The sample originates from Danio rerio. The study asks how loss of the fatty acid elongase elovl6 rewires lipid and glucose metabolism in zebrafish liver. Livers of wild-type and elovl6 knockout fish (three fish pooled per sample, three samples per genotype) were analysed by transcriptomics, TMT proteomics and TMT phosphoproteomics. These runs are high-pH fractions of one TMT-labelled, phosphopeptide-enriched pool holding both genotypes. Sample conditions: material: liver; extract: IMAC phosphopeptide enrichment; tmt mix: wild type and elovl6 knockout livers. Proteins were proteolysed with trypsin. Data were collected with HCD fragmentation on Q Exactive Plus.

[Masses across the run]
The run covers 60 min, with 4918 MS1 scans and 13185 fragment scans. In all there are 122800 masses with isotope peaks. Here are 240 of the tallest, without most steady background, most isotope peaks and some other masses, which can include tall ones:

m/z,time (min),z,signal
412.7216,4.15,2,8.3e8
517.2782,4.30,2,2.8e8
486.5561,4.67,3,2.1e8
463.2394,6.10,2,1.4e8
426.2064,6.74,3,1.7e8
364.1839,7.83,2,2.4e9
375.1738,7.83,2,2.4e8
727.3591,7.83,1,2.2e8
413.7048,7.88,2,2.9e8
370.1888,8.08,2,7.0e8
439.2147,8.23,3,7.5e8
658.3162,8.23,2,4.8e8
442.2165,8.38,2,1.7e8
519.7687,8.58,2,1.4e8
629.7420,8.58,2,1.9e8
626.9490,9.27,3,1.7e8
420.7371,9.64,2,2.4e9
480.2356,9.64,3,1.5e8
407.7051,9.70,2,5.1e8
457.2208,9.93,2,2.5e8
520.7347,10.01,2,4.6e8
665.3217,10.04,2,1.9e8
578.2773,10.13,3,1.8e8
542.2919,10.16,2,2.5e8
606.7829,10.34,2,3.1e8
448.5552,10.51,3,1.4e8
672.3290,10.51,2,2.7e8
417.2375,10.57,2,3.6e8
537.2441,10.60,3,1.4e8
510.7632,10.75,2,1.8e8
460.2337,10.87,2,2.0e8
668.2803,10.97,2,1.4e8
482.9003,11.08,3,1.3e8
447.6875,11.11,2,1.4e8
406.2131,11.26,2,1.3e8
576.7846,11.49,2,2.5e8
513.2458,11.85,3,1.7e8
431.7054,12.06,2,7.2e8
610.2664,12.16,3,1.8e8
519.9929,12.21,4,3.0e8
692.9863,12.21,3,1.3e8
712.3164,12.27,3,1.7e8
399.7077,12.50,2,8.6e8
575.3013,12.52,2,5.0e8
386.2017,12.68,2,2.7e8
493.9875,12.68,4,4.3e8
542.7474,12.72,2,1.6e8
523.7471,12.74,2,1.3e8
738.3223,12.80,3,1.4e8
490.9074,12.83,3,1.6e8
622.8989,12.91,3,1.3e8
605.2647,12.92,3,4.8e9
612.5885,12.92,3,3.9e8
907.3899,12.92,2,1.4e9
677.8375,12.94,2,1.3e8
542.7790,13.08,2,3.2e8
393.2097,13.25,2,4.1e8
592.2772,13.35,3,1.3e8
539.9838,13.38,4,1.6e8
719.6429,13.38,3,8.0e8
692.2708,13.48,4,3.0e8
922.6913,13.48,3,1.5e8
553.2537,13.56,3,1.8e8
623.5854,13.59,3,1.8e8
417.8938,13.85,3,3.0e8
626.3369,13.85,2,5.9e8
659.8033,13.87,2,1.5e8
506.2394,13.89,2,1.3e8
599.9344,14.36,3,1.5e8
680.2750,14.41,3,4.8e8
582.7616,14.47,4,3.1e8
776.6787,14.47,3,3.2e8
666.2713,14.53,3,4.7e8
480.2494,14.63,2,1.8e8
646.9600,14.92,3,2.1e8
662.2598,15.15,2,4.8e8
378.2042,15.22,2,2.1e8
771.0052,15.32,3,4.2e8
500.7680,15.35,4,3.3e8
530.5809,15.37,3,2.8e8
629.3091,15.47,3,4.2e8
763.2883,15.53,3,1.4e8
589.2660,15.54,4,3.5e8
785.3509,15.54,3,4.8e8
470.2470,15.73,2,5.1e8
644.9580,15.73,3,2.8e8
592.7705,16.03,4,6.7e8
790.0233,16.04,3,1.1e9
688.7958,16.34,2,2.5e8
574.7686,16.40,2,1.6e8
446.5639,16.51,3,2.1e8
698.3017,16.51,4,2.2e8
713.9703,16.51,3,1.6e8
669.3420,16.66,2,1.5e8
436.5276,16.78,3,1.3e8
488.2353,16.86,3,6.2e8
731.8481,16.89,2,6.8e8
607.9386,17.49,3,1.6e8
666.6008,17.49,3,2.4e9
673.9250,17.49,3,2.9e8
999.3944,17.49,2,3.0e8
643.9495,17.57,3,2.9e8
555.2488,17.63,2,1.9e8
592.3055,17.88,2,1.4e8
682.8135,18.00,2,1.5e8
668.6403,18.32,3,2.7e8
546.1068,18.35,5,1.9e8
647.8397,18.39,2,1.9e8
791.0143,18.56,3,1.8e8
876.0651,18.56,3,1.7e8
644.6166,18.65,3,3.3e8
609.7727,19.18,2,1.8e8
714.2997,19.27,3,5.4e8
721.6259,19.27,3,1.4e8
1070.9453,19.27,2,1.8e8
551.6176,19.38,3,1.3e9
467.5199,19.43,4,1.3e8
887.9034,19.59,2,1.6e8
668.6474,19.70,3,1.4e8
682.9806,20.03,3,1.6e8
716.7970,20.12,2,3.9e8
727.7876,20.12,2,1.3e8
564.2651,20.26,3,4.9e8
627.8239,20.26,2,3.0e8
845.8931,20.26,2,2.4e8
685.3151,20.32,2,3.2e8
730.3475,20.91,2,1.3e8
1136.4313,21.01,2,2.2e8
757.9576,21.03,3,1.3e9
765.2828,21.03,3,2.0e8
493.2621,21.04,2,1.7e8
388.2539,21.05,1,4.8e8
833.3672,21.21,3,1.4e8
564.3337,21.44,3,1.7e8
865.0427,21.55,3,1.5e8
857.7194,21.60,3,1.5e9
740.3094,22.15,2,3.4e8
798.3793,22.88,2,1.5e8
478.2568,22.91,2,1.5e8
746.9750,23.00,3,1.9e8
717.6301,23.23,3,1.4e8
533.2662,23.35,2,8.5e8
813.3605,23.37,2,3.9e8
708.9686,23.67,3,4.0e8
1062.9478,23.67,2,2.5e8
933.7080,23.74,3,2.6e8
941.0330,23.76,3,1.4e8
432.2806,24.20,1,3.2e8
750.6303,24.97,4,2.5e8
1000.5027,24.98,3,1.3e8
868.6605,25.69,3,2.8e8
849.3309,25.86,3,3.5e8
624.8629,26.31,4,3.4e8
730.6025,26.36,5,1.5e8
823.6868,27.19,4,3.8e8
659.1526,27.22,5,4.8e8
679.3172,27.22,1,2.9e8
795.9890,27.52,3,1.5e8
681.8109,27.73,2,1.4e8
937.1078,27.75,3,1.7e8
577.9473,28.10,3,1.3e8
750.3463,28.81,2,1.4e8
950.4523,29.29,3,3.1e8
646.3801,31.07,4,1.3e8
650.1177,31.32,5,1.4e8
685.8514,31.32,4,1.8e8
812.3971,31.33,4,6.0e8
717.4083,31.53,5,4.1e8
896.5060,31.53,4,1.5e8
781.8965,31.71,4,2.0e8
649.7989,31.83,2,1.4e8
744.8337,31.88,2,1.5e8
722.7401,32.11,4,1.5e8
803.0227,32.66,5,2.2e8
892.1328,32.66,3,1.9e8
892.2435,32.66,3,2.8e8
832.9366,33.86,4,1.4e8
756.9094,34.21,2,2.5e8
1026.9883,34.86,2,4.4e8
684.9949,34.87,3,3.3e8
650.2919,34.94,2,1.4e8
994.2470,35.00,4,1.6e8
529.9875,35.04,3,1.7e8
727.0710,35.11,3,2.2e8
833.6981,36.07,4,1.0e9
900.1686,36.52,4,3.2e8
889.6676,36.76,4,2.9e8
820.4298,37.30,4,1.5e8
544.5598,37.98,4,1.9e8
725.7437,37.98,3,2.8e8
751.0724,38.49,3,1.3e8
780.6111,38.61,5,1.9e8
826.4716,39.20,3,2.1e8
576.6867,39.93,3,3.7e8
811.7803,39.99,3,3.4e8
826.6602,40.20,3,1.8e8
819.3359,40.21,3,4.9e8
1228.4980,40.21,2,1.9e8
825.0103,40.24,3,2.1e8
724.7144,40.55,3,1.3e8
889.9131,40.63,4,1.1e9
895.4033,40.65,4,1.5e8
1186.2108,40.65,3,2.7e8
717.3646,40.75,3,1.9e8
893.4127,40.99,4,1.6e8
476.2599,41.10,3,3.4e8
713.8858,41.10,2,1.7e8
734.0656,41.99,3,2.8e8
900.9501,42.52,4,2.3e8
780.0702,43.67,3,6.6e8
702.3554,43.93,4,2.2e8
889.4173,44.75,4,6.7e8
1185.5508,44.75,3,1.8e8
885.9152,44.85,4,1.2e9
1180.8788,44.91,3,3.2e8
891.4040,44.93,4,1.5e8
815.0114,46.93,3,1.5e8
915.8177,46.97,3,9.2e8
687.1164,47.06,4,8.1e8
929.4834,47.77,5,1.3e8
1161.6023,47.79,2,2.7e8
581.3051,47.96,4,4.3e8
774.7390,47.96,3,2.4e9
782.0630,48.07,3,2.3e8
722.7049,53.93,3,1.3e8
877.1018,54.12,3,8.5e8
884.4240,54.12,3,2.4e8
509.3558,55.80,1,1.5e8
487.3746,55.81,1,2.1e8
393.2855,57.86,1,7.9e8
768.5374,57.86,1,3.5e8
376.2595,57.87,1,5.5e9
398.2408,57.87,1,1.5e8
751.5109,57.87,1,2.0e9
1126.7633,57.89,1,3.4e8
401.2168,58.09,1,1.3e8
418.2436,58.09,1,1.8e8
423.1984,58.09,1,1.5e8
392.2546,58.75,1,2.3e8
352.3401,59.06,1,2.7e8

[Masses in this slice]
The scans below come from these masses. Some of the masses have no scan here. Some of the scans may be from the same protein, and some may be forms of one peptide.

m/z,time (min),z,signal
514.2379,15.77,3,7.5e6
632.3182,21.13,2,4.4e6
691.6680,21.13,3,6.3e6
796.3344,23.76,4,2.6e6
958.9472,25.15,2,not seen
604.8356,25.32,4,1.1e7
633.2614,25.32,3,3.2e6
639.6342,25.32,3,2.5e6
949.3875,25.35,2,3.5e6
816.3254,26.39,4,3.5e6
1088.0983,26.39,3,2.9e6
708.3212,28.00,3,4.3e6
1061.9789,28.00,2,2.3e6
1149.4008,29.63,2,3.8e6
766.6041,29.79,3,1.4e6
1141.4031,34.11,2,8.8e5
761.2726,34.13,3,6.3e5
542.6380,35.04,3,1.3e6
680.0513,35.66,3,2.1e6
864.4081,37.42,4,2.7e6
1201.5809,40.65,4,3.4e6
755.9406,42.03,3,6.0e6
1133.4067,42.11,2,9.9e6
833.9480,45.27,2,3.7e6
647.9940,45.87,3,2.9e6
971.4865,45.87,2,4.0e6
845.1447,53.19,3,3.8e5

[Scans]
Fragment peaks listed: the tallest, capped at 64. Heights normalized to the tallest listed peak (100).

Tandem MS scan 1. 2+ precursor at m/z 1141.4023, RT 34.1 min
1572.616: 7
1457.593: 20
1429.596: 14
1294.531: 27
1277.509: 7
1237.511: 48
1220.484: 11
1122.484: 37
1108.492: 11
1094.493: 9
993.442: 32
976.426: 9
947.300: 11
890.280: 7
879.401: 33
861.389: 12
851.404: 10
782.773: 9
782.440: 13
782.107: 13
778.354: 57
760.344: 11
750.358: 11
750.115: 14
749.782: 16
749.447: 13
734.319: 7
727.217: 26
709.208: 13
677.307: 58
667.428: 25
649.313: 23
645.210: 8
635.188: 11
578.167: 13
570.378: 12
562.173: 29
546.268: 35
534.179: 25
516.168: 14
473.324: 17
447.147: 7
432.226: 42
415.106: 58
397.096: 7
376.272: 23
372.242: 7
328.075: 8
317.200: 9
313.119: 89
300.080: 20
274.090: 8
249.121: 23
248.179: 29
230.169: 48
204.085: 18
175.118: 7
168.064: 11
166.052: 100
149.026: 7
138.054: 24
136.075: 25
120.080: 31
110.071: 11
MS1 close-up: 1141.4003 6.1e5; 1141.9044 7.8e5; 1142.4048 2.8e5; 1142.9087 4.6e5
Peak labels: 166.052 -> y(1); 313.119 -> y(2); 677.307 -> b(4); 778.354 -> b(5); 230.169 -> cleaved tag; 1237.511 -> b(9); 432.226 -> b(2); 1122.484 -> b(8); 546.268 -> b(3); 879.401 -> b(6); 993.442 -> b(7); 120.080 -> immonium F; 1294.531 -> b(10); 727.217 -> y(6)-98; 136.075 -> immonium Y; 249.121 -> y(2)-64; 649.313 -> a(4); 1457.593 -> b(11); 1429.596 -> a(11); 861.389 -> b(6)-18; 947.300 -> y(8)-98; 750.358 -> a(5); 1220.484 -> b(9)-17; 760.344 -> b(5)-18; 851.404 -> a(6); 317.200 -> b(1); 1094.493 -> a(8); 1277.509 -> b(10)-17; 1572.616 -> b(12); 890.280 -> y(7)-98
Matches:
1) (tmt)-SDNMTTNEDGYDS(ph)DDFM(ox) - confident
Source protein: Coiled-coil domain-containing protein 25 (ccdc25, Q7T312)

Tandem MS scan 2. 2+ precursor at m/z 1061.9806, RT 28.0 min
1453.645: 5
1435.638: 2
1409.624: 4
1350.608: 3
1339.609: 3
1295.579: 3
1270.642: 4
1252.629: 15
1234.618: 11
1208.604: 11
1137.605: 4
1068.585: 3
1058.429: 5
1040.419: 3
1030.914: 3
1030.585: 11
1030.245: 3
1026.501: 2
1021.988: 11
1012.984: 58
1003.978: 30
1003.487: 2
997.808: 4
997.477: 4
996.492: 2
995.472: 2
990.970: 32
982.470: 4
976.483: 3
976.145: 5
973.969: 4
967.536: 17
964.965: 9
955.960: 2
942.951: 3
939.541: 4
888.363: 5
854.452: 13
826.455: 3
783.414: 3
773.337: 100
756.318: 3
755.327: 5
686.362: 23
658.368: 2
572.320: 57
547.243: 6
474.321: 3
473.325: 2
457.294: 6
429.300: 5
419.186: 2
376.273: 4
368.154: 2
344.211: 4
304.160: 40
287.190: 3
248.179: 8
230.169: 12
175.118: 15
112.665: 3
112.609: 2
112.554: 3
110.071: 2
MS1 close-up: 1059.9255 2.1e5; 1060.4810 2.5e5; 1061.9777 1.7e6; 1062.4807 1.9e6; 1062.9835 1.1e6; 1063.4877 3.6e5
Peak labels: 773.337 -> y(6); 1012.984 -> precursor-98^2+; 572.320 -> b(4); 304.160 -> y(2); 686.362 -> b(5); 967.536 -> b(8); 175.118 -> y(1); 1252.629 -> b(11)-98; 854.452 -> b(7); 230.169 -> cleaved tag; 457.294 -> b(3); 547.243 -> y(4); 429.300 -> a(3); 1453.645 -> y(13)-98; 888.363 -> y(7); 755.327 -> y(6)-18; 1058.429 -> y(9)-98; 344.211 -> b(2); 939.541 -> a(8); 1137.605 -> b(10)-98; 1339.609 -> y(12)-98; 1350.608 -> b(11); 1068.585 -> b(9); 287.190 -> b(1); 756.318 -> y(6)-17; 783.414 -> b(6); 826.455 -> a(7); 658.368 -> a(5); 419.186 -> y(3)
Matches:
1) (tmt)-GGIDNPAITS(ph)DPEQDER - confident
Source protein: Rho GTPase-activating protein 5 (arhgap5, F1R372)

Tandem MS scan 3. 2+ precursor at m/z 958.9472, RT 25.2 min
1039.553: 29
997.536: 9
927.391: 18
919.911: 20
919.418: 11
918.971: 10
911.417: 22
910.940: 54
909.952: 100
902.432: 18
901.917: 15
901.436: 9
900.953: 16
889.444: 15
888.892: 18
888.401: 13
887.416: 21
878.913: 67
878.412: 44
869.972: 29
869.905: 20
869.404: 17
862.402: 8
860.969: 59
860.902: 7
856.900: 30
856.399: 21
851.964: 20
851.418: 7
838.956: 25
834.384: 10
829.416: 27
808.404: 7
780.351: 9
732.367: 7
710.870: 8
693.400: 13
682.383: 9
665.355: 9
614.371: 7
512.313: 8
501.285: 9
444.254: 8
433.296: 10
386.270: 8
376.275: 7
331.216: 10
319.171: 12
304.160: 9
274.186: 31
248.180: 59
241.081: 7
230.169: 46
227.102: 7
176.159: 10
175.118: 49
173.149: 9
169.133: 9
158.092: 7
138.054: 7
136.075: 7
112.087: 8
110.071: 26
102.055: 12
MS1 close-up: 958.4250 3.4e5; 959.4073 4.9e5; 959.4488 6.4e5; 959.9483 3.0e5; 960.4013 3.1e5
Peak labels: 909.952 -> precursor-98^2+; 175.118 -> y(1); 230.169 -> cleaved tag; 1039.553 -> y(9); 829.416 -> y(7); 102.055 -> immonium E; 304.160 -> y(2); 780.351 -> b(5)-98; 112.087 -> immonium R-17; 386.270 -> b(1); 512.313 -> b(3)-98; 136.075 -> immonium Y; 732.367 -> y(6); 158.092 -> y(1)-17
Matches:
1) (tmt)-RGS(ph)TS(ph)PLPPPAYER - likely
2) (tmt)-RGST(ph)S(ph)PLPPPAYER - unlikely
3) (tmt)-RGS(ph)T(ph)SPLPPPAYER - unlikely
Source protein: [histone H3]-lysine(36) N-trimethyltransferase (setd2, F1QJI9)

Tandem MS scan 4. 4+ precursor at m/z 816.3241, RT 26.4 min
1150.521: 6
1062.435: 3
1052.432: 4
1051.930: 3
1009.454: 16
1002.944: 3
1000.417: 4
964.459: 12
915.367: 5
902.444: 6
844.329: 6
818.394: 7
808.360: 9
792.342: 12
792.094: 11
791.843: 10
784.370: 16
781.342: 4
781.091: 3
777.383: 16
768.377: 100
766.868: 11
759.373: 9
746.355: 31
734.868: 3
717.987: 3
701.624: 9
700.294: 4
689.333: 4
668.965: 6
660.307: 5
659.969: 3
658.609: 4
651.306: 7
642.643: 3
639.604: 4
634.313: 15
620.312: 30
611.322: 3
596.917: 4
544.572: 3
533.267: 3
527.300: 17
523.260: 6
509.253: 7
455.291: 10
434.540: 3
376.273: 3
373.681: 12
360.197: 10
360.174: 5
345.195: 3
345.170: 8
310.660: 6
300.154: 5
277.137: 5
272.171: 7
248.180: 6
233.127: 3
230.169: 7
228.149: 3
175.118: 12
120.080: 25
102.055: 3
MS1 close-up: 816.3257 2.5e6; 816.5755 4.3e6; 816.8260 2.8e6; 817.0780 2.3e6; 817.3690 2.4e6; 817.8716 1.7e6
Peak labels: 746.355 -> y(7)-98; 620.312 -> y(5); 120.080 -> immonium F; 964.459 -> y(9)-98; 373.681 -> y(7)-98^2+; 175.118 -> y(1); 360.197 -> y(3); 455.291 -> b(2)-98; 345.170 -> y(6)-98^2+; 230.169 -> cleaved tag; 1150.521 -> y(11)-98; 523.260 -> y(4); 310.660 -> y(5)^2+; 844.329 -> y(7); 277.137 -> b(2)^2+; 915.367 -> y(8); 360.174 -> b(4)-98^2+; 700.294 -> b(9)-98^2+; 1052.432 -> b(15)-98^2+ M+1; 689.333 -> y(6)-98; 1062.435 -> y(9); 228.149 -> b(2)-98^2+; 102.055 -> immonium E; 1051.930 -> b(15)-98^2+
Matches:
1) (tmt)-RS(ph)PS(ph)YGRHS(ph)PYEQGEFAGS(ph)PYGQR - probable
2) (tmt)-RS(ph)PS(ph)Y(ph)GRHSPYEQGEFAGS(ph)PYGQR - unlikely
Source protein: Cyclin-dependent kinase 13 (cdk13, E7F092)

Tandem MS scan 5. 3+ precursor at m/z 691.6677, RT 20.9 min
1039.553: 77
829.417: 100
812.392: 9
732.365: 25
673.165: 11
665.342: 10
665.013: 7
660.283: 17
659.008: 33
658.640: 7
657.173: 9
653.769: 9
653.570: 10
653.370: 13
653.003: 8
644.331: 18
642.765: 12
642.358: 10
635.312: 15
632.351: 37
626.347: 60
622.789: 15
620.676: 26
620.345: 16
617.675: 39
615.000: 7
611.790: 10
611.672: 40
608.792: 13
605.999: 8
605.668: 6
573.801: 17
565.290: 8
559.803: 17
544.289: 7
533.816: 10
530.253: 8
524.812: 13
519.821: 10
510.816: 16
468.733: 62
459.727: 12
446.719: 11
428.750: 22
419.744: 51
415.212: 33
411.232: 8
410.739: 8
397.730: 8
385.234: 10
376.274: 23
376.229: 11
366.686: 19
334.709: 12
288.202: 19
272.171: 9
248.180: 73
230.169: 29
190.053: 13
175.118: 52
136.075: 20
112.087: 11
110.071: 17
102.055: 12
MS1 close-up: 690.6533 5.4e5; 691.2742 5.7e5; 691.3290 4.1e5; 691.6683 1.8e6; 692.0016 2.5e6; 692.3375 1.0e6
Peak labels: 829.417 -> y(7); 1039.553 -> y(9); 468.733 -> b(6)-98^2+; 175.118 -> y(1); 659.008 -> precursor-98^3+; 415.212 -> y(7)^2+; 230.169 -> cleaved tag; 732.365 -> y(6); 136.075 -> immonium Y; 366.686 -> y(6)^2+; 573.801 -> b(8)-98^2+; 635.312 -> y(5); 622.789 -> b(8)^2+; 102.055 -> immonium E; 334.709 -> b(4)-98^2+; 112.087 -> immonium R-17; 385.234 -> b(5)-98^2+; 812.392 -> y(7)-17
Matches:
1) (tmt)-RRGS(ph)TS(ph)PLPPPAYER - probable
Source protein: [histone H3]-lysine(36) N-trimethyltransferase (setd2, F1QJI9)

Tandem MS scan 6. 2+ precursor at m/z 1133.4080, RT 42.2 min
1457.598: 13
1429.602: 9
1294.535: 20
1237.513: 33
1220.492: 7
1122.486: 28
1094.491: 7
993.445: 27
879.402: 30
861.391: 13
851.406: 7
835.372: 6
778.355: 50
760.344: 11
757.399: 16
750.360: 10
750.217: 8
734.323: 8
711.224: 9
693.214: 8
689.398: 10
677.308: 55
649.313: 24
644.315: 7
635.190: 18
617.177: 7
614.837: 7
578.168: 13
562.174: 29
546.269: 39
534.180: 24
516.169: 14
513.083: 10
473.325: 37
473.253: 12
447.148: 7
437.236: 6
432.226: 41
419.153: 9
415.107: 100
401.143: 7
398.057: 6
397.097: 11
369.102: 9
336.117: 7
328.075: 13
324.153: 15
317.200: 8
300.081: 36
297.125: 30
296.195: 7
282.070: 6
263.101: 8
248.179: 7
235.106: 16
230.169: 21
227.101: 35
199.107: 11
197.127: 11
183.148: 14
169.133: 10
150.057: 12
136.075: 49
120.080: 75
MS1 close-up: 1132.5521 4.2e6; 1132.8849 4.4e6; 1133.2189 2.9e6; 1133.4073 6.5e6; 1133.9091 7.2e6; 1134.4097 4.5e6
Relative to scan 1, the neutral mass is about 15.99 Da lighter. The peaks in common include scan 1's b(4), b(5), b(6), b(7), b(8), b(9), b(10) and b(11). Moved by the same mass: scan 1's y(1) to 150.057, y(2) to 297.125.
Peak labels: 120.080 -> immonium F; 677.308 -> b(4); 778.355 -> b(5); 136.075 -> immonium Y; 432.226 -> b(2); 546.269 -> b(3); 1237.513 -> b(9); 879.402 -> b(6); 297.125 -> y(2); 1122.486 -> b(8); 993.445 -> b(7); 649.313 -> a(4); 230.169 -> cleaved tag; 1294.535 -> b(10); 235.106 -> DF-28 internal; 861.391 -> b(6)-18; 1457.598 -> b(11); 150.057 -> y(1); 760.344 -> b(5)-18; 750.360 -> a(5); 513.083 -> DS(ph)DD internal; 1429.602 -> a(11); 711.224 -> y(6)-98; 317.200 -> b(1); 263.101 -> DF internal; 1094.491 -> a(8); 851.406 -> a(6); 336.117 -> DGY internal; 1220.492 -> b(9)-17; 398.057 -> DS(ph)D internal
Matches:
1) (tmt)-SDNMTTNEDGYDS(ph)DDFM - confident
Source protein: Coiled-coil domain-containing protein 25 (ccdc25, Q7T312)

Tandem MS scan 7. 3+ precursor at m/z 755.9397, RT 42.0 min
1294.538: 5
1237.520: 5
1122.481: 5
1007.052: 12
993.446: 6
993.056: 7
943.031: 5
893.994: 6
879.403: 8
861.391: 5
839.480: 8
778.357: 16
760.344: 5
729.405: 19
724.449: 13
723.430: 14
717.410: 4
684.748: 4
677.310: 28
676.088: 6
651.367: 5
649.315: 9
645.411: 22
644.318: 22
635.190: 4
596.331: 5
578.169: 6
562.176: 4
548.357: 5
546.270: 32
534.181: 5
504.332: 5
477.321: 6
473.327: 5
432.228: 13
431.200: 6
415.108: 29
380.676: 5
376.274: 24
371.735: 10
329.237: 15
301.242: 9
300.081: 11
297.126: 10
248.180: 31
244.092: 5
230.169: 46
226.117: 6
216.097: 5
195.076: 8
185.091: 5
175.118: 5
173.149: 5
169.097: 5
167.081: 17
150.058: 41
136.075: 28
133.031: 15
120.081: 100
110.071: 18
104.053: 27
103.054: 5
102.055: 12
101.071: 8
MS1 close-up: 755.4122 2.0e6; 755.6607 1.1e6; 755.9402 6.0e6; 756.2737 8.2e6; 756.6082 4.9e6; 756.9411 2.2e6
Same neutral mass as scan 6, in a different charge state and at about the same time. The peaks in common include that scan's b(5), b(6), b(7), b(8), b(9), b(10), y(1) and y(2).
Peak labels: 120.081 -> immonium F; 230.169 -> cleaved tag; 150.058 -> y(1); 546.270 -> b(3); 677.310 -> b(4); 136.075 -> immonium Y; 104.053 -> immonium M; 778.357 -> b(5); 432.228 -> b(2); 102.055 -> immonium E; 297.126 -> y(2); 649.315 -> a(4); 879.403 -> b(6); 993.446 -> b(7); 861.391 -> b(6)-18; 1294.538 -> b(10); 760.344 -> b(5)-18; 1122.481 -> b(8); 1237.520 -> b(9)
Matches:
1) (tmt)-SDNMTTNEDGYDS(ph)DDFM - probable
2) (tmt)-SDNMTTNEDGY(ph)DSDDFM - unlikely
Source protein: Coiled-coil domain-containing protein 25 (ccdc25, Q7T312)

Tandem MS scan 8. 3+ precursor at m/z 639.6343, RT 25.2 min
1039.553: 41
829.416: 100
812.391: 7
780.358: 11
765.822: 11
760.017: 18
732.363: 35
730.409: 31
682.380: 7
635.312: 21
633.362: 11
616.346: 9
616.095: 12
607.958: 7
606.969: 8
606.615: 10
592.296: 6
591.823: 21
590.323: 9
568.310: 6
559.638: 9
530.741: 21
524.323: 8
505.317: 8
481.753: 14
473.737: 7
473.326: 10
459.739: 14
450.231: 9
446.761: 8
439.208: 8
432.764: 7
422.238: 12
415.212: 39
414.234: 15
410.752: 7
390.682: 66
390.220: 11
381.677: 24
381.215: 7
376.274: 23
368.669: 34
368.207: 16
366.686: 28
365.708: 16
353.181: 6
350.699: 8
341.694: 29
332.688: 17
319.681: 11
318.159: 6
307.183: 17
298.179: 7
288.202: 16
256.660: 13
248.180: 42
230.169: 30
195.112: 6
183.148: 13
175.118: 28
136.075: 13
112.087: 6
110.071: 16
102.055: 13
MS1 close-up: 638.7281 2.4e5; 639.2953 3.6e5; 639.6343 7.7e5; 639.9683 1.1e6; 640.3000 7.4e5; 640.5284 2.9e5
Relative to scan 5, this peptide measures about 156.10 Da lighter. The peaks in common include scan 5's y(1), y(5), y(6), y(6)^2+, y(7), y(7)^2+ and y(9).
Peak labels: 829.416 -> y(7); 390.682 -> b(5)-98^2+; 1039.553 -> y(9); 415.212 -> y(7)^2+; 732.363 -> y(6); 230.169 -> cleaved tag; 366.686 -> y(6)^2+; 175.118 -> y(1); 635.312 -> y(5); 307.183 -> b(4)-98^2+; 256.660 -> b(3)-98^2+; 102.055 -> immonium E; 136.075 -> immonium Y; 780.358 -> b(5)-98; 439.208 -> b(6)-98^2+; 606.969 -> precursor-98^3+; 812.391 -> y(7)-17; 112.087 -> immonium R-17; 195.112 -> PP internal; 318.159 -> y(5)^2+
Matches:
1) (tmt)-RGS(ph)TS(ph)PLPPPAYER - probable
2) (tmt)-RGST(ph)S(ph)PLPPPAYER - unlikely
Source protein: [histone H3]-lysine(36) N-trimethyltransferase (setd2, F1QJI9)

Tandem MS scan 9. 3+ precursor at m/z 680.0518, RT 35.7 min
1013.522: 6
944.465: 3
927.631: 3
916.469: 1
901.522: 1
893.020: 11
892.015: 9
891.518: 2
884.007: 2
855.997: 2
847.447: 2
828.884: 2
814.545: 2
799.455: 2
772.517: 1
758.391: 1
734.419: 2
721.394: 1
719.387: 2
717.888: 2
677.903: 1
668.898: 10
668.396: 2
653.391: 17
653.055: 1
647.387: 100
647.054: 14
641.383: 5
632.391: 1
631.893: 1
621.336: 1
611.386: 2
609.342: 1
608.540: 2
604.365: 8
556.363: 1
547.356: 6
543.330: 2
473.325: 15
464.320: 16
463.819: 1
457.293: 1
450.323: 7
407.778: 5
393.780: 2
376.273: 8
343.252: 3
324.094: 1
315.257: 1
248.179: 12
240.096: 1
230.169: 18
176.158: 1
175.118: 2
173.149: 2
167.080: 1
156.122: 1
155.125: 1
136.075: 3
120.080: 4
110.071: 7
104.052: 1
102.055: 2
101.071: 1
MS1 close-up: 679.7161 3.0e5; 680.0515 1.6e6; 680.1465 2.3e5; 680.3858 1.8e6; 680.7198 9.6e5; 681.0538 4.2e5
Peak labels: 647.387 -> precursor-98^3+; 230.169 -> cleaved tag; 464.320 -> b(4)^2+; 473.325 -> y(2); 668.898 -> b(8)-98^2+; 604.365 -> y(3); 376.273 -> y(1); 1013.522 -> y(7)-98; 547.356 -> b(6)-98^2+; 407.778 -> b(3)^2+; 927.631 -> b(4); 343.252 -> b(1); 734.419 -> b(9)-98^2+; 799.455 -> y(10)-98^2+; 847.447 -> y(5); 719.387 -> y(4); 814.545 -> b(3); 717.888 -> b(8)^2+; 611.386 -> b(7)-98^2+; 315.257 -> a(1); 101.071 -> immonium Q; 916.469 -> y(6)-98; 457.293 -> b(2); 104.052 -> immonium M
Matches:
1) (tmt)-LNK(tmt)LPS(ph)QDMPK(tmt) - confident
Source protein: Uncharacterized protein LOC791186 (zgc:158258, A0A8M1ND22)

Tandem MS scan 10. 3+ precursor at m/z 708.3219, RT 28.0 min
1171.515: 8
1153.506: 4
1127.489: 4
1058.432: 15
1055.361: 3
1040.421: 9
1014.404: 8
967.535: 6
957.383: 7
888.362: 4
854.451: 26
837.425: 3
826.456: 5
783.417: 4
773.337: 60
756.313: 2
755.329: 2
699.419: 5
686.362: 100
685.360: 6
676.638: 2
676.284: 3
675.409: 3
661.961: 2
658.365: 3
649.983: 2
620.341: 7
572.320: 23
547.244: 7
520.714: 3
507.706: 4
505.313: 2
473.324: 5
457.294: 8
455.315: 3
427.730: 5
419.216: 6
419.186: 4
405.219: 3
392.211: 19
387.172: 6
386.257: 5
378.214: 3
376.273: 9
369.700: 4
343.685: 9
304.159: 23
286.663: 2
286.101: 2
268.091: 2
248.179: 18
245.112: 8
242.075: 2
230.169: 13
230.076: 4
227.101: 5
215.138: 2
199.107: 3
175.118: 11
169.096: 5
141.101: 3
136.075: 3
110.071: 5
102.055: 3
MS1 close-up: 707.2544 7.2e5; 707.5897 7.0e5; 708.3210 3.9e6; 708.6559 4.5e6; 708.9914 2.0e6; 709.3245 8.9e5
Same neutral mass as scan 2, in a different charge state and at about the same time. Recurring here: scan 2's b(7), b(8), y(1), y(2), y(3), y(4), y(6) and y(7).
Peak labels: 686.362 -> b(5); 773.337 -> y(6); 854.451 -> b(7); 572.320 -> b(4); 304.159 -> y(2); 1058.432 -> y(9)-98; 230.169 -> cleaved tag; 175.118 -> y(1); 457.294 -> b(3); 1171.515 -> y(10)-98; 957.383 -> y(8)-98; 547.244 -> y(4); 387.172 -> y(6)^2+; 967.535 -> b(8); 826.456 -> a(7); 227.101 -> PE internal; 169.096 -> PA internal; 419.186 -> y(3); 230.076 -> DN internal; 888.362 -> y(7); 783.417 -> b(6); 199.107 -> PE-28 internal; 141.101 -> PA-28 internal; 676.284 -> y(5); 837.425 -> b(7)-17; 1055.361 -> y(8); 658.365 -> a(5); 102.055 -> immonium E; 215.138 -> IT internal; 756.313 -> y(6)-17; 755.329 -> y(6)-18
Matches:
1) (tmt)-GGIDNPAITS(ph)DPEQDER - confident
Source protein: Rho GTPase-activating protein 5 (arhgap5, F1R372)

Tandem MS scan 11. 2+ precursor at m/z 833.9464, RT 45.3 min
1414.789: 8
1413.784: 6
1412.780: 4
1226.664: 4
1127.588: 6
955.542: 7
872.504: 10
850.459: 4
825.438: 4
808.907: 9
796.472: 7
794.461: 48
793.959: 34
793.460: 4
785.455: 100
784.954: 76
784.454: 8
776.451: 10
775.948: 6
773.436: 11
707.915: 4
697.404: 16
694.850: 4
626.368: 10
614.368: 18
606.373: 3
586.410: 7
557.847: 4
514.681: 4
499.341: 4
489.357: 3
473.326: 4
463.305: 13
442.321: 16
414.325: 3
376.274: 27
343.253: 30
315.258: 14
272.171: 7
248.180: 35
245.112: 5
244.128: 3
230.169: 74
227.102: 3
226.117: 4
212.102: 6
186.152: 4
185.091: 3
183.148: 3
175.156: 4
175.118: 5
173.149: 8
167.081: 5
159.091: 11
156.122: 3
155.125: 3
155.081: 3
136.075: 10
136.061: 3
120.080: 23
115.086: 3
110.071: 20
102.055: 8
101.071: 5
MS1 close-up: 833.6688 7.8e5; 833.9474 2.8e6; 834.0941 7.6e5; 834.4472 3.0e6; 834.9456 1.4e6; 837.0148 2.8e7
Peak labels: 785.455 -> precursor-98^2+ M+1; 784.954 -> precursor-98^2+; 230.169 -> cleaved tag; 343.253 -> b(1); 376.274 -> y(1); 120.080 -> immonium F; 614.368 -> b(4); 442.321 -> b(2); 697.404 -> b(5)-98; 315.258 -> a(1); 463.305 -> y(2); 773.436 -> y(4); 872.504 -> y(5); 136.075 -> immonium Y; 626.368 -> y(3); 796.472 -> b(6)-98; 955.542 -> y(6)-98; 1127.588 -> y(8)-98; 1226.664 -> y(9)-98; 499.341 -> b(3); 414.325 -> a(2)
Matches:
1) (tmt)-LVGDT(ph)VFYSK(tmt) - confident
Source protein: Sodium-dependent phosphate transporter 2 isoform X1 (slc20a2, A0AC58G7F3)

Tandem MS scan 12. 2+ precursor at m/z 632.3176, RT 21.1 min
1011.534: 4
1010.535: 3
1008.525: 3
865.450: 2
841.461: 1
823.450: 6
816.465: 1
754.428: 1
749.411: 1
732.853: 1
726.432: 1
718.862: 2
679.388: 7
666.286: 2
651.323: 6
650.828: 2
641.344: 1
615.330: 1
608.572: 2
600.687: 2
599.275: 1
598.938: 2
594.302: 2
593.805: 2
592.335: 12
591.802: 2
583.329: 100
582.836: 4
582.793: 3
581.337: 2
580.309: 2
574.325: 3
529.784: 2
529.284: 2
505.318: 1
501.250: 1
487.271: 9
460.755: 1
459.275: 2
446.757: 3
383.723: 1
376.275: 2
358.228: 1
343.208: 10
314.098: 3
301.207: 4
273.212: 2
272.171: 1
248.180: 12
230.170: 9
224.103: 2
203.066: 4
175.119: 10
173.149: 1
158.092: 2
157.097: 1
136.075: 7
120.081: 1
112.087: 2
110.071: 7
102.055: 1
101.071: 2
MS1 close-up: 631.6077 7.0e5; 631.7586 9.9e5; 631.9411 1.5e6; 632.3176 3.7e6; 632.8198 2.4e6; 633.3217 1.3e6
Peak labels: 583.329 -> precursor-98^2+; 175.119 -> y(1); 343.208 -> y(3); 487.271 -> b(3); 230.170 -> cleaved tag; 679.388 -> y(7)-98; 823.450 -> b(7)-98; 301.207 -> b(1); 459.275 -> a(3); 273.212 -> a(1); 865.450 -> y(9)-98; 112.087 -> immonium R-17; 158.092 -> y(1)-17; 102.055 -> immonium E; 641.344 -> b(5); 358.228 -> b(2); 754.428 -> b(6); 726.432 -> a(6)
Matches:
1) (tmt)-AGEPGLS(ph)PAR - probable
Source protein: Protein Jade-3 (jade3, Q7ZVP1)

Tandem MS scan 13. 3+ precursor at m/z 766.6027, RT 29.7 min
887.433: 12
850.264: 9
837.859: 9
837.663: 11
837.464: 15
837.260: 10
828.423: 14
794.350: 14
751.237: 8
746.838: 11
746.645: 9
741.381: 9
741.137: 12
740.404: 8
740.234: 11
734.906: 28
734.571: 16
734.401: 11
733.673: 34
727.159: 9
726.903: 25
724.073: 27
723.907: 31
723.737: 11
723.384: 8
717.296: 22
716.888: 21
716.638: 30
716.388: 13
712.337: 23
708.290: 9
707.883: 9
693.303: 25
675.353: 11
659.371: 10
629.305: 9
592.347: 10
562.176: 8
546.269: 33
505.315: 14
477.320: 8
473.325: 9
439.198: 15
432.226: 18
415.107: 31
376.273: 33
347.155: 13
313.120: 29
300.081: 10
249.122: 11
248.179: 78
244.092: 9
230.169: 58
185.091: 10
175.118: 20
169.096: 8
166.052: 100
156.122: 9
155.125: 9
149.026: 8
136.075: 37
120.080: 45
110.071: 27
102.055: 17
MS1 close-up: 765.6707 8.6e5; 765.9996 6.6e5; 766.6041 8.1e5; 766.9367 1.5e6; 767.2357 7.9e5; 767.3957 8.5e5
Against scan 1, this peptide measures about 16.00 Da heavier. Shared peaks include scan 1's b(2), b(3), y(1) and y(2). Shifted by that mass: that scan's b(4) to 693.303, b(5) to 794.350.
Peak labels: 166.052 -> y(1); 230.169 -> cleaved tag; 120.080 -> immonium F; 136.075 -> immonium Y; 546.269 -> b(3); 313.120 -> y(2); 693.303 -> b(4); 432.226 -> b(2); 102.055 -> immonium E; 794.350 -> b(5); 249.122 -> y(2)-64; 629.305 -> b(4)-64
Matches:
1) (tmt)-SDNM(ox)TT(ph)NEDGYDSDDFM(ox) - likely
2) (tmt)-SDNM(ox)TTNEDGYDS(ph)DDFM(ox) - unlikely
Source protein: Coiled-coil domain-containing protein 25 (ccdc25, Q7T312)

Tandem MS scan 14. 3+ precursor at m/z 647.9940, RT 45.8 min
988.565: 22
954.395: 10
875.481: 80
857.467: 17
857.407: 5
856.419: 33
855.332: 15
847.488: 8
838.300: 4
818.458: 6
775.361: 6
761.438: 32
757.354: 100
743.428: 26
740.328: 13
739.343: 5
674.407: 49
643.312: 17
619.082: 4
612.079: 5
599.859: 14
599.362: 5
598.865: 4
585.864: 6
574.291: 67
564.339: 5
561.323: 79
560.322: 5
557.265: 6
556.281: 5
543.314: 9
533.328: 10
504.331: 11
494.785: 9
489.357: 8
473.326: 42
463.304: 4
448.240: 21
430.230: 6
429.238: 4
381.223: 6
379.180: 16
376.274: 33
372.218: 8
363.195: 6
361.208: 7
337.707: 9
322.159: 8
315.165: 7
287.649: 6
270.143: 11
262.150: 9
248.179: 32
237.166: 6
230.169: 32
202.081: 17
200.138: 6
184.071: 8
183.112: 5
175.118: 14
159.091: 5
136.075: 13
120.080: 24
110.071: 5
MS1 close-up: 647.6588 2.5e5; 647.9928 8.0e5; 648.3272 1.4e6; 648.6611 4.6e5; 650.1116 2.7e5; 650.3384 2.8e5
Peak labels: 757.354 -> y(7)-98; 875.481 -> b(6); 561.323 -> b(3); 574.291 -> y(5); 674.407 -> b(4); 856.419 -> y(8)-98; 230.169 -> cleaved tag; 761.438 -> b(5); 743.428 -> b(5)-18; 988.565 -> b(7); 448.240 -> b(2); 643.312 -> y(6)-98; 857.467 -> b(6)-18; 202.081 -> SN internal; 379.180 -> y(7)-98^2+; 855.332 -> y(7); 175.118 -> y(1); 533.328 -> a(3); 954.395 -> y(8); 543.314 -> b(3)-18; 262.150 -> y(2); 847.488 -> a(6); 322.159 -> y(6)-98^2+; 184.071 -> SN-18 internal; 315.165 -> ISN internal; 361.208 -> b(1); 363.195 -> y(3); 287.649 -> y(5)^2+; 430.230 -> b(2)-18; 557.265 -> y(5)-17; 556.281 -> y(5)-18; 838.300 -> y(7)-17
Matches:
1) (tmt)-MSIISNLVNS(ph)PNTSR - confident
Source protein: Uncharacterized protein crybg1a isoform X1 (crybg1a, A0ACD6B641)

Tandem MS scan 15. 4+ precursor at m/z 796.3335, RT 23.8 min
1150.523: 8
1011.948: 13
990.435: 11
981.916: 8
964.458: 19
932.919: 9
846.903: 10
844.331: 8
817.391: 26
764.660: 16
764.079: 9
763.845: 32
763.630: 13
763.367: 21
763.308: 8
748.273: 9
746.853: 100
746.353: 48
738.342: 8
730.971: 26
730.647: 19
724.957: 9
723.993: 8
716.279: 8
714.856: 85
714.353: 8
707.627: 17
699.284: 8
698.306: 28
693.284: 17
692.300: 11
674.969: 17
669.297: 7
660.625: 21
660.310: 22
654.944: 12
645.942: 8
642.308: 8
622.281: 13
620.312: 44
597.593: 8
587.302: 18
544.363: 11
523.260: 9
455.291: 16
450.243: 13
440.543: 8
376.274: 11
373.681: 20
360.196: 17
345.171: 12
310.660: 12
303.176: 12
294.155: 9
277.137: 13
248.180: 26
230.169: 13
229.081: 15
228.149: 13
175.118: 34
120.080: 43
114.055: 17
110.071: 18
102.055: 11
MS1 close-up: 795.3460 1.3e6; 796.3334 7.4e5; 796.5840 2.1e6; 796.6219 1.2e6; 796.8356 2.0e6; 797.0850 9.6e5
Relative to scan 4, the neutral mass is about 79.96 Da lighter. Recurring here: scan 4's b(2)^2+, y(1), y(3), y(4), y(5), y(5)^2+ and y(7).
Peak labels: 746.353 -> y(7)-98; 620.312 -> y(5); 120.080 -> immonium F; 175.118 -> y(1); 817.391 -> y(8)-98; 660.310 -> b(9)-98^2+; 373.681 -> y(7)-98^2+; 964.458 -> y(9)-98; 110.071 -> immonium H; 707.627 -> b(15)^3+; 360.196 -> y(3); 455.291 -> b(2)-98; 277.137 -> b(2)^2+; 228.149 -> b(2)-98^2+; 230.169 -> cleaved tag; 1011.948 -> b(15)-98^2+; 303.176 -> y(2); 345.171 -> y(6)-98^2+; 310.660 -> y(5)^2+; 102.055 -> immonium E; 523.260 -> y(4); 844.331 -> y(7); 1150.523 -> y(11)-98
Matches:
1) (tmt)-RS(ph)PSYGRHS(ph)PYEQGEFAGS(ph)PYGQR - likely
2) (tmt)-RS(ph)PS(ph)YGRHSPYEQGEFAGS(ph)PYGQR - unlikely
Source protein: Cyclin-dependent kinase 13 (cdk13, E7F092)

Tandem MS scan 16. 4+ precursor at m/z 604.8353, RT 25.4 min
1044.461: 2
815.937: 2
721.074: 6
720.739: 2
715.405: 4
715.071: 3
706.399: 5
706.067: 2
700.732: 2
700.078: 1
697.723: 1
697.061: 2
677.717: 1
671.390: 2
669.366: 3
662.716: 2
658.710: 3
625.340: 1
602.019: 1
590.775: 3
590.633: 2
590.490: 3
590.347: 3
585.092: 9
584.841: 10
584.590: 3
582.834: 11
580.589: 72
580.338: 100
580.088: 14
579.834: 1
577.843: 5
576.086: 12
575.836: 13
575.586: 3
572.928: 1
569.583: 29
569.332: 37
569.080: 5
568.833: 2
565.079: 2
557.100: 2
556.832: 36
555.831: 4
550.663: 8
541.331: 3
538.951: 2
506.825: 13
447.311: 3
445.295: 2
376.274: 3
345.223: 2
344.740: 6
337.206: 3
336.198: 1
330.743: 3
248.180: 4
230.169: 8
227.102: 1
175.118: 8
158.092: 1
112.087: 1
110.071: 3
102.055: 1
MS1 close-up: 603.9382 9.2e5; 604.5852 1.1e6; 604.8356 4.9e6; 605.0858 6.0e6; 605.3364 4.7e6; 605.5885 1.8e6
Peak labels: 580.338 -> precursor-98^4+; 580.589 -> precursor-98^4+ M+1; 582.834 -> b(6)^2+; 550.663 -> b(8)^3+; 230.169 -> cleaved tag; 175.118 -> y(1); 344.740 -> b(2)^2+; 577.843 -> y(9)-98^2+; 669.366 -> y(7)-98; 345.223 -> y(3); 815.937 -> y(13)-98^2+; 602.019 -> b(10)^3+; 158.092 -> y(1)-17; 112.087 -> immonium R-17
Matches:
1) (tmt)-TK(tmt)PYTDQK(tmt)PGTS(ph)GLR - possible
2) (tmt)-TK(tmt)PYTDQK(tmt)PGT(ph)SGLR - unlikely
Source protein: Phosphoglucomutase-1 (pgm1, Q7SXW7)

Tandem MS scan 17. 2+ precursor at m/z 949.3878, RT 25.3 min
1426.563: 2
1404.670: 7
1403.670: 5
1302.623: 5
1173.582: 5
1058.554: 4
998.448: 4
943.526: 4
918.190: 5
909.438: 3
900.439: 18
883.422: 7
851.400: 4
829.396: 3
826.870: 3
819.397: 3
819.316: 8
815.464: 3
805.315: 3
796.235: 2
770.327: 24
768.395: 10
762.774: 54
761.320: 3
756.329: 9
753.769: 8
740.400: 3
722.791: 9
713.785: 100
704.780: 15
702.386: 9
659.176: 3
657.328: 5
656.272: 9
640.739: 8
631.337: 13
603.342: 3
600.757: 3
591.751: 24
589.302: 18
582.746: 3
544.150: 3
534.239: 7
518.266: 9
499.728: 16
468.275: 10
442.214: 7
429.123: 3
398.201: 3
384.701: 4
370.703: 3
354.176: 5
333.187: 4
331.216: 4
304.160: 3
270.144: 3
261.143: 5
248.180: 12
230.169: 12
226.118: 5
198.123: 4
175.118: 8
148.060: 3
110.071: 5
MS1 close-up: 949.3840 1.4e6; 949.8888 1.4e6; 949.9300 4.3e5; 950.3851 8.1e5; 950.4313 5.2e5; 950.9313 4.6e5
Peak labels: 713.785 -> b(10)-98^2+; 762.774 -> b(10)^2+; 770.327 -> b(11)-98^2+; 591.751 -> b(8)-98^2+; 499.728 -> b(6)^2+; 631.337 -> b(3); 230.169 -> cleaved tag; 768.395 -> b(4); 468.275 -> b(2); 656.272 -> b(9)-98^2+; 640.739 -> b(8)^2+; 819.316 -> b(11)^2+; 753.769 -> b(10)-18^2+; 883.422 -> b(5); 534.239 -> b(7)-98^2+; 261.143 -> y(2); 110.071 -> immonium H; 998.448 -> b(6); 331.216 -> b(1); 603.342 -> a(3); 148.060 -> y(1); 826.870 -> b(12)-98^2+; 740.400 -> a(4); 1426.563 -> b(10)-98
Matches:
1) (tmt)-THYHDDS(ph)DEDLLE - confident
Source protein: Sortilin (sort1, Q6NUT7)

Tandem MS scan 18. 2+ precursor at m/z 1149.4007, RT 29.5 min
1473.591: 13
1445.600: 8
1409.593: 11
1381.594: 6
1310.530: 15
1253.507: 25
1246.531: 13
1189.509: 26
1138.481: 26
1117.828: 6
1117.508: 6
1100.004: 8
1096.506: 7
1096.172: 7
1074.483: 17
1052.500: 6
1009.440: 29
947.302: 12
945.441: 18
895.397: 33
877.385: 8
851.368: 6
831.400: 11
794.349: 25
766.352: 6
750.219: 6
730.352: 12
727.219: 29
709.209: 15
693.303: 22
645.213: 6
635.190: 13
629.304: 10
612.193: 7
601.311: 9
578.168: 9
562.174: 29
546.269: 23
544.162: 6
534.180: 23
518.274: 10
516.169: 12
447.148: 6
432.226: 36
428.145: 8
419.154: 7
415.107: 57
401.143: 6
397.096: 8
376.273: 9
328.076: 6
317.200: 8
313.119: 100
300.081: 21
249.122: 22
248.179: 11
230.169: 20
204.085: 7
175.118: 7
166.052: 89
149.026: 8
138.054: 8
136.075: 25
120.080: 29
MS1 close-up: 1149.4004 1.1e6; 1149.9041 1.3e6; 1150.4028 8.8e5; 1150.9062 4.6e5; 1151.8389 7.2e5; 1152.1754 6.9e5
Compared with scan 1, the neutral mass is about 16.00 Da heavier. Shared peaks include that scan's b(1), b(2), b(3), y(1) and y(2). Moved by the same mass: scan 1's b(4) to 693.303, b(5) to 794.349, b(6) to 895.397, b(7) to 1009.440, b(8) to 1138.481.
Peak labels: 313.119 -> y(2); 166.052 -> y(1); 432.226 -> b(2); 895.397 -> b(6); 727.219 -> y(6)-98; 1009.440 -> b(7); 120.080 -> immonium F; 1189.509 -> b(9)-64; 1138.481 -> b(8); 136.075 -> immonium Y; 794.349 -> b(5); 1253.507 -> b(9); 546.269 -> b(3); 693.303 -> b(4); 249.122 -> y(2)-64; 230.169 -> cleaved tag; 945.441 -> b(7)-64; 1074.483 -> b(8)-64; 1310.530 -> b(10); 1473.591 -> b(11); 1246.531 -> b(10)-64; 947.302 -> y(8)-98; 730.352 -> b(5)-64; 831.400 -> b(6)-64; 1409.593 -> b(11)-64; 629.304 -> b(4)-64; 518.274 -> a(3); 317.200 -> b(1); 1445.600 -> a(11); 428.145 -> y(3); 877.385 -> b(6)-18; 612.193 -> y(5)-98; 766.352 -> a(5)
Matches:
1) (tmt)-SDNM(ox)TTNEDGYDS(ph)DDFM(ox) - confident
Source protein: Coiled-coil domain-containing protein 25 (ccdc25, Q7T312)

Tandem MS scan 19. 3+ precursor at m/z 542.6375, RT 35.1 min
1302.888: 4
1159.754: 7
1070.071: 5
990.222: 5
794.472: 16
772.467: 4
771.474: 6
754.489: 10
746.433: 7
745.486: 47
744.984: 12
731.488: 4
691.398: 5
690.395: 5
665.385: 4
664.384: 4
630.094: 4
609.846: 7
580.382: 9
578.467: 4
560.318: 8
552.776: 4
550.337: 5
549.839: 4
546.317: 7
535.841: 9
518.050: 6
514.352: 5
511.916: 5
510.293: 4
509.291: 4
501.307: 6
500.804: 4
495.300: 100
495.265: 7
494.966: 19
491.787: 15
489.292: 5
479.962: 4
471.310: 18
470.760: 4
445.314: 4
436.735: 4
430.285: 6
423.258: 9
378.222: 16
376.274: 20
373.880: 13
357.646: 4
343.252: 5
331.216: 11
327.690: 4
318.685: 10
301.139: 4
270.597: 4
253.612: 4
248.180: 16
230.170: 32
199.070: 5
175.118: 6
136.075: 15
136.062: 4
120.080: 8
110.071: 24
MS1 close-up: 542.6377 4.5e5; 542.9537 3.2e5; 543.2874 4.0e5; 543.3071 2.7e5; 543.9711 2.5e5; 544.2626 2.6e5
Peak labels: no ion series assigned
Matches: no peptide assigned

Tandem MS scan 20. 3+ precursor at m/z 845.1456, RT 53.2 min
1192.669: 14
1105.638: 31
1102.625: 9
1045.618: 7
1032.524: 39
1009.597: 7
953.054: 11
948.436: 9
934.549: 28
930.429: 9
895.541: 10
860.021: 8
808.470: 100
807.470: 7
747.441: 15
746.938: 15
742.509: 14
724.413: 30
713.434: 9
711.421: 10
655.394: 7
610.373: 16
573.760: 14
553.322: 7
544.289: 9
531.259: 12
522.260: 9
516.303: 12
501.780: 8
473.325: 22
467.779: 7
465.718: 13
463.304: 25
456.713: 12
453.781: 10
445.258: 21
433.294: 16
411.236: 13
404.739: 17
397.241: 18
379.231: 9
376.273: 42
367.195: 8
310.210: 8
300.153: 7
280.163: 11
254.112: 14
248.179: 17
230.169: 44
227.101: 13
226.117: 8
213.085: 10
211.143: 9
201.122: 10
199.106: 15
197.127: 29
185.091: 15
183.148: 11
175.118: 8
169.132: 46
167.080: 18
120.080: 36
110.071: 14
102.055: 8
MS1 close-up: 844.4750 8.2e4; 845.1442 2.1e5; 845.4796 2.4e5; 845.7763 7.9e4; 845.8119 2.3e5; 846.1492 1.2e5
Peak labels: 808.470 -> y(5); 230.169 -> cleaved tag; 376.273 -> y(1); 1032.524 -> b(7); 120.080 -> immonium F; 1105.638 -> y(8); 724.413 -> b(5)-98; 934.549 -> b(7)-98; 463.304 -> y(2); 445.258 -> b(2); 397.241 -> PVIS internal; 404.739 -> y(5)^2+; 610.373 -> y(3); 1192.669 -> y(9); 711.421 -> y(4); 310.210 -> LPV internal; 553.322 -> y(8)^2+; 655.394 -> b(4)
Matches:
1) (tmt)-SQPLS(ph)PLPVISPSLPTFSK(tmt) - probable
Source protein: KN motif and ankyrin repeat domain-containing protein 3 (kank3, G3CES3)

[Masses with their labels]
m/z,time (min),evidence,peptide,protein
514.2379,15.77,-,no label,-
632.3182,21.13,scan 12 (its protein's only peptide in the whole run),(tmt)-AGEPGLS(ph)PAR,jade3 (rests on one peptide)
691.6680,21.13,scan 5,(tmt)-RRGS(ph)TS(ph)PLPPPAYER,setd2
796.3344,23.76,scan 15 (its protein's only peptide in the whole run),(tmt)-RS(ph)PSYGRHS(ph)PYEQGEFAGS(ph)PYGQR (site uncertain),cdk13 (rests on one peptide)
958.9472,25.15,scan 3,(tmt)-RGS(ph)TS(ph)PLPPPAYER (site uncertain),setd2
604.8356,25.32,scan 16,(tmt)-TK(tmt)PYTDQK(tmt)PGTS(ph)GLR (site uncertain),pgm1
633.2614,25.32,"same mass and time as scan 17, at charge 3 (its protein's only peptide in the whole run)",(tmt)-THYHDDS(ph)DEDLLE,sort1 (rests on one peptide)
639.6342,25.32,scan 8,(tmt)-RGS(ph)TS(ph)PLPPPAYER (site uncertain),setd2
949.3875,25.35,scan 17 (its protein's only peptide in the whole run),(tmt)-THYHDDS(ph)DEDLLE,sort1 (rests on one peptide)
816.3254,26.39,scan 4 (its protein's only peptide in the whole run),(tmt)-RS(ph)PS(ph)YGRHS(ph)PYEQGEFAGS(ph)PYGQR (site uncertain),cdk13 (rests on one peptide)
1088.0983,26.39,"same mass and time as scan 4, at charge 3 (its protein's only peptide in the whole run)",(tmt)-RS(ph)PS(ph)YGRHS(ph)PYEQGEFAGS(ph)PYGQR (site uncertain),cdk13 (rests on one peptide)
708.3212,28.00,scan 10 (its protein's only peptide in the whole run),(tmt)-GGIDNPAITS(ph)DPEQDER,arhgap5 (rests on one peptide)
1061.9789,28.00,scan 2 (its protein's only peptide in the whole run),(tmt)-GGIDNPAITS(ph)DPEQDER,arhgap5 (rests on one peptide)
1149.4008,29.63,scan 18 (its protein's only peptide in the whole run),(tmt)-SDNM(ox)TTNEDGYDS(ph)DDFM(ox),ccdc25 (rests on one peptide)
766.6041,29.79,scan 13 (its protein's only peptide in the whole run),(tmt)-SDNM(ox)TT(ph)NEDGYDSDDFM(ox) (site uncertain),ccdc25 (rests on one peptide)
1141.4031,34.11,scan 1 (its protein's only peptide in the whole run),(tmt)-SDNMTTNEDGYDS(ph)DDFM(ox),ccdc25 (rests on one peptide)
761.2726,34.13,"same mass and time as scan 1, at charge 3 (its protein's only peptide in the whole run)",(tmt)-SDNMTTNEDGYDS(ph)DDFM(ox),ccdc25 (rests on one peptide)
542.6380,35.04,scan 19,no label,-
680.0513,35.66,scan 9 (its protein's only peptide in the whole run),(tmt)-LNK(tmt)LPS(ph)QDMPK(tmt),Uncharacterized protein LOC791186 (A0A8M1ND22) (rests on one peptide)
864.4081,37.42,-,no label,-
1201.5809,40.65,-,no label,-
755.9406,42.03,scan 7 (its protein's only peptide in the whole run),(tmt)-SDNMTTNEDGYDS(ph)DDFM (site uncertain),ccdc25 (rests on one peptide)
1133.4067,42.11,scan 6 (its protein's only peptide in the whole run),(tmt)-SDNMTTNEDGYDS(ph)DDFM,ccdc25 (rests on one peptide)
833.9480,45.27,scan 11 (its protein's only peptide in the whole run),(tmt)-LVGDT(ph)VFYSK(tmt),slc20a2 (rests on one peptide)
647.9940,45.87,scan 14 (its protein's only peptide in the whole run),(tmt)-MSIISNLVNS(ph)PNTSR,crybg1a (rests on one peptide)
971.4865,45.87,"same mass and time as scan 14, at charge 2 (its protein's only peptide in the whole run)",(tmt)-MSIISNLVNS(ph)PNTSR,crybg1a (rests on one peptide)
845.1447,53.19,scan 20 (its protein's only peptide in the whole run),(tmt)-SQPLS(ph)PLPVISPSLPTFSK(tmt),kank3 (rests on one peptide)

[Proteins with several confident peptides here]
- Scans 3, 5 and 8: 2 peptides of [histone H3]-lysine(36) N-trimethyltransferase (setd2, F1QJI9). These scans cover residues 2209-2223 of its 2737 residues.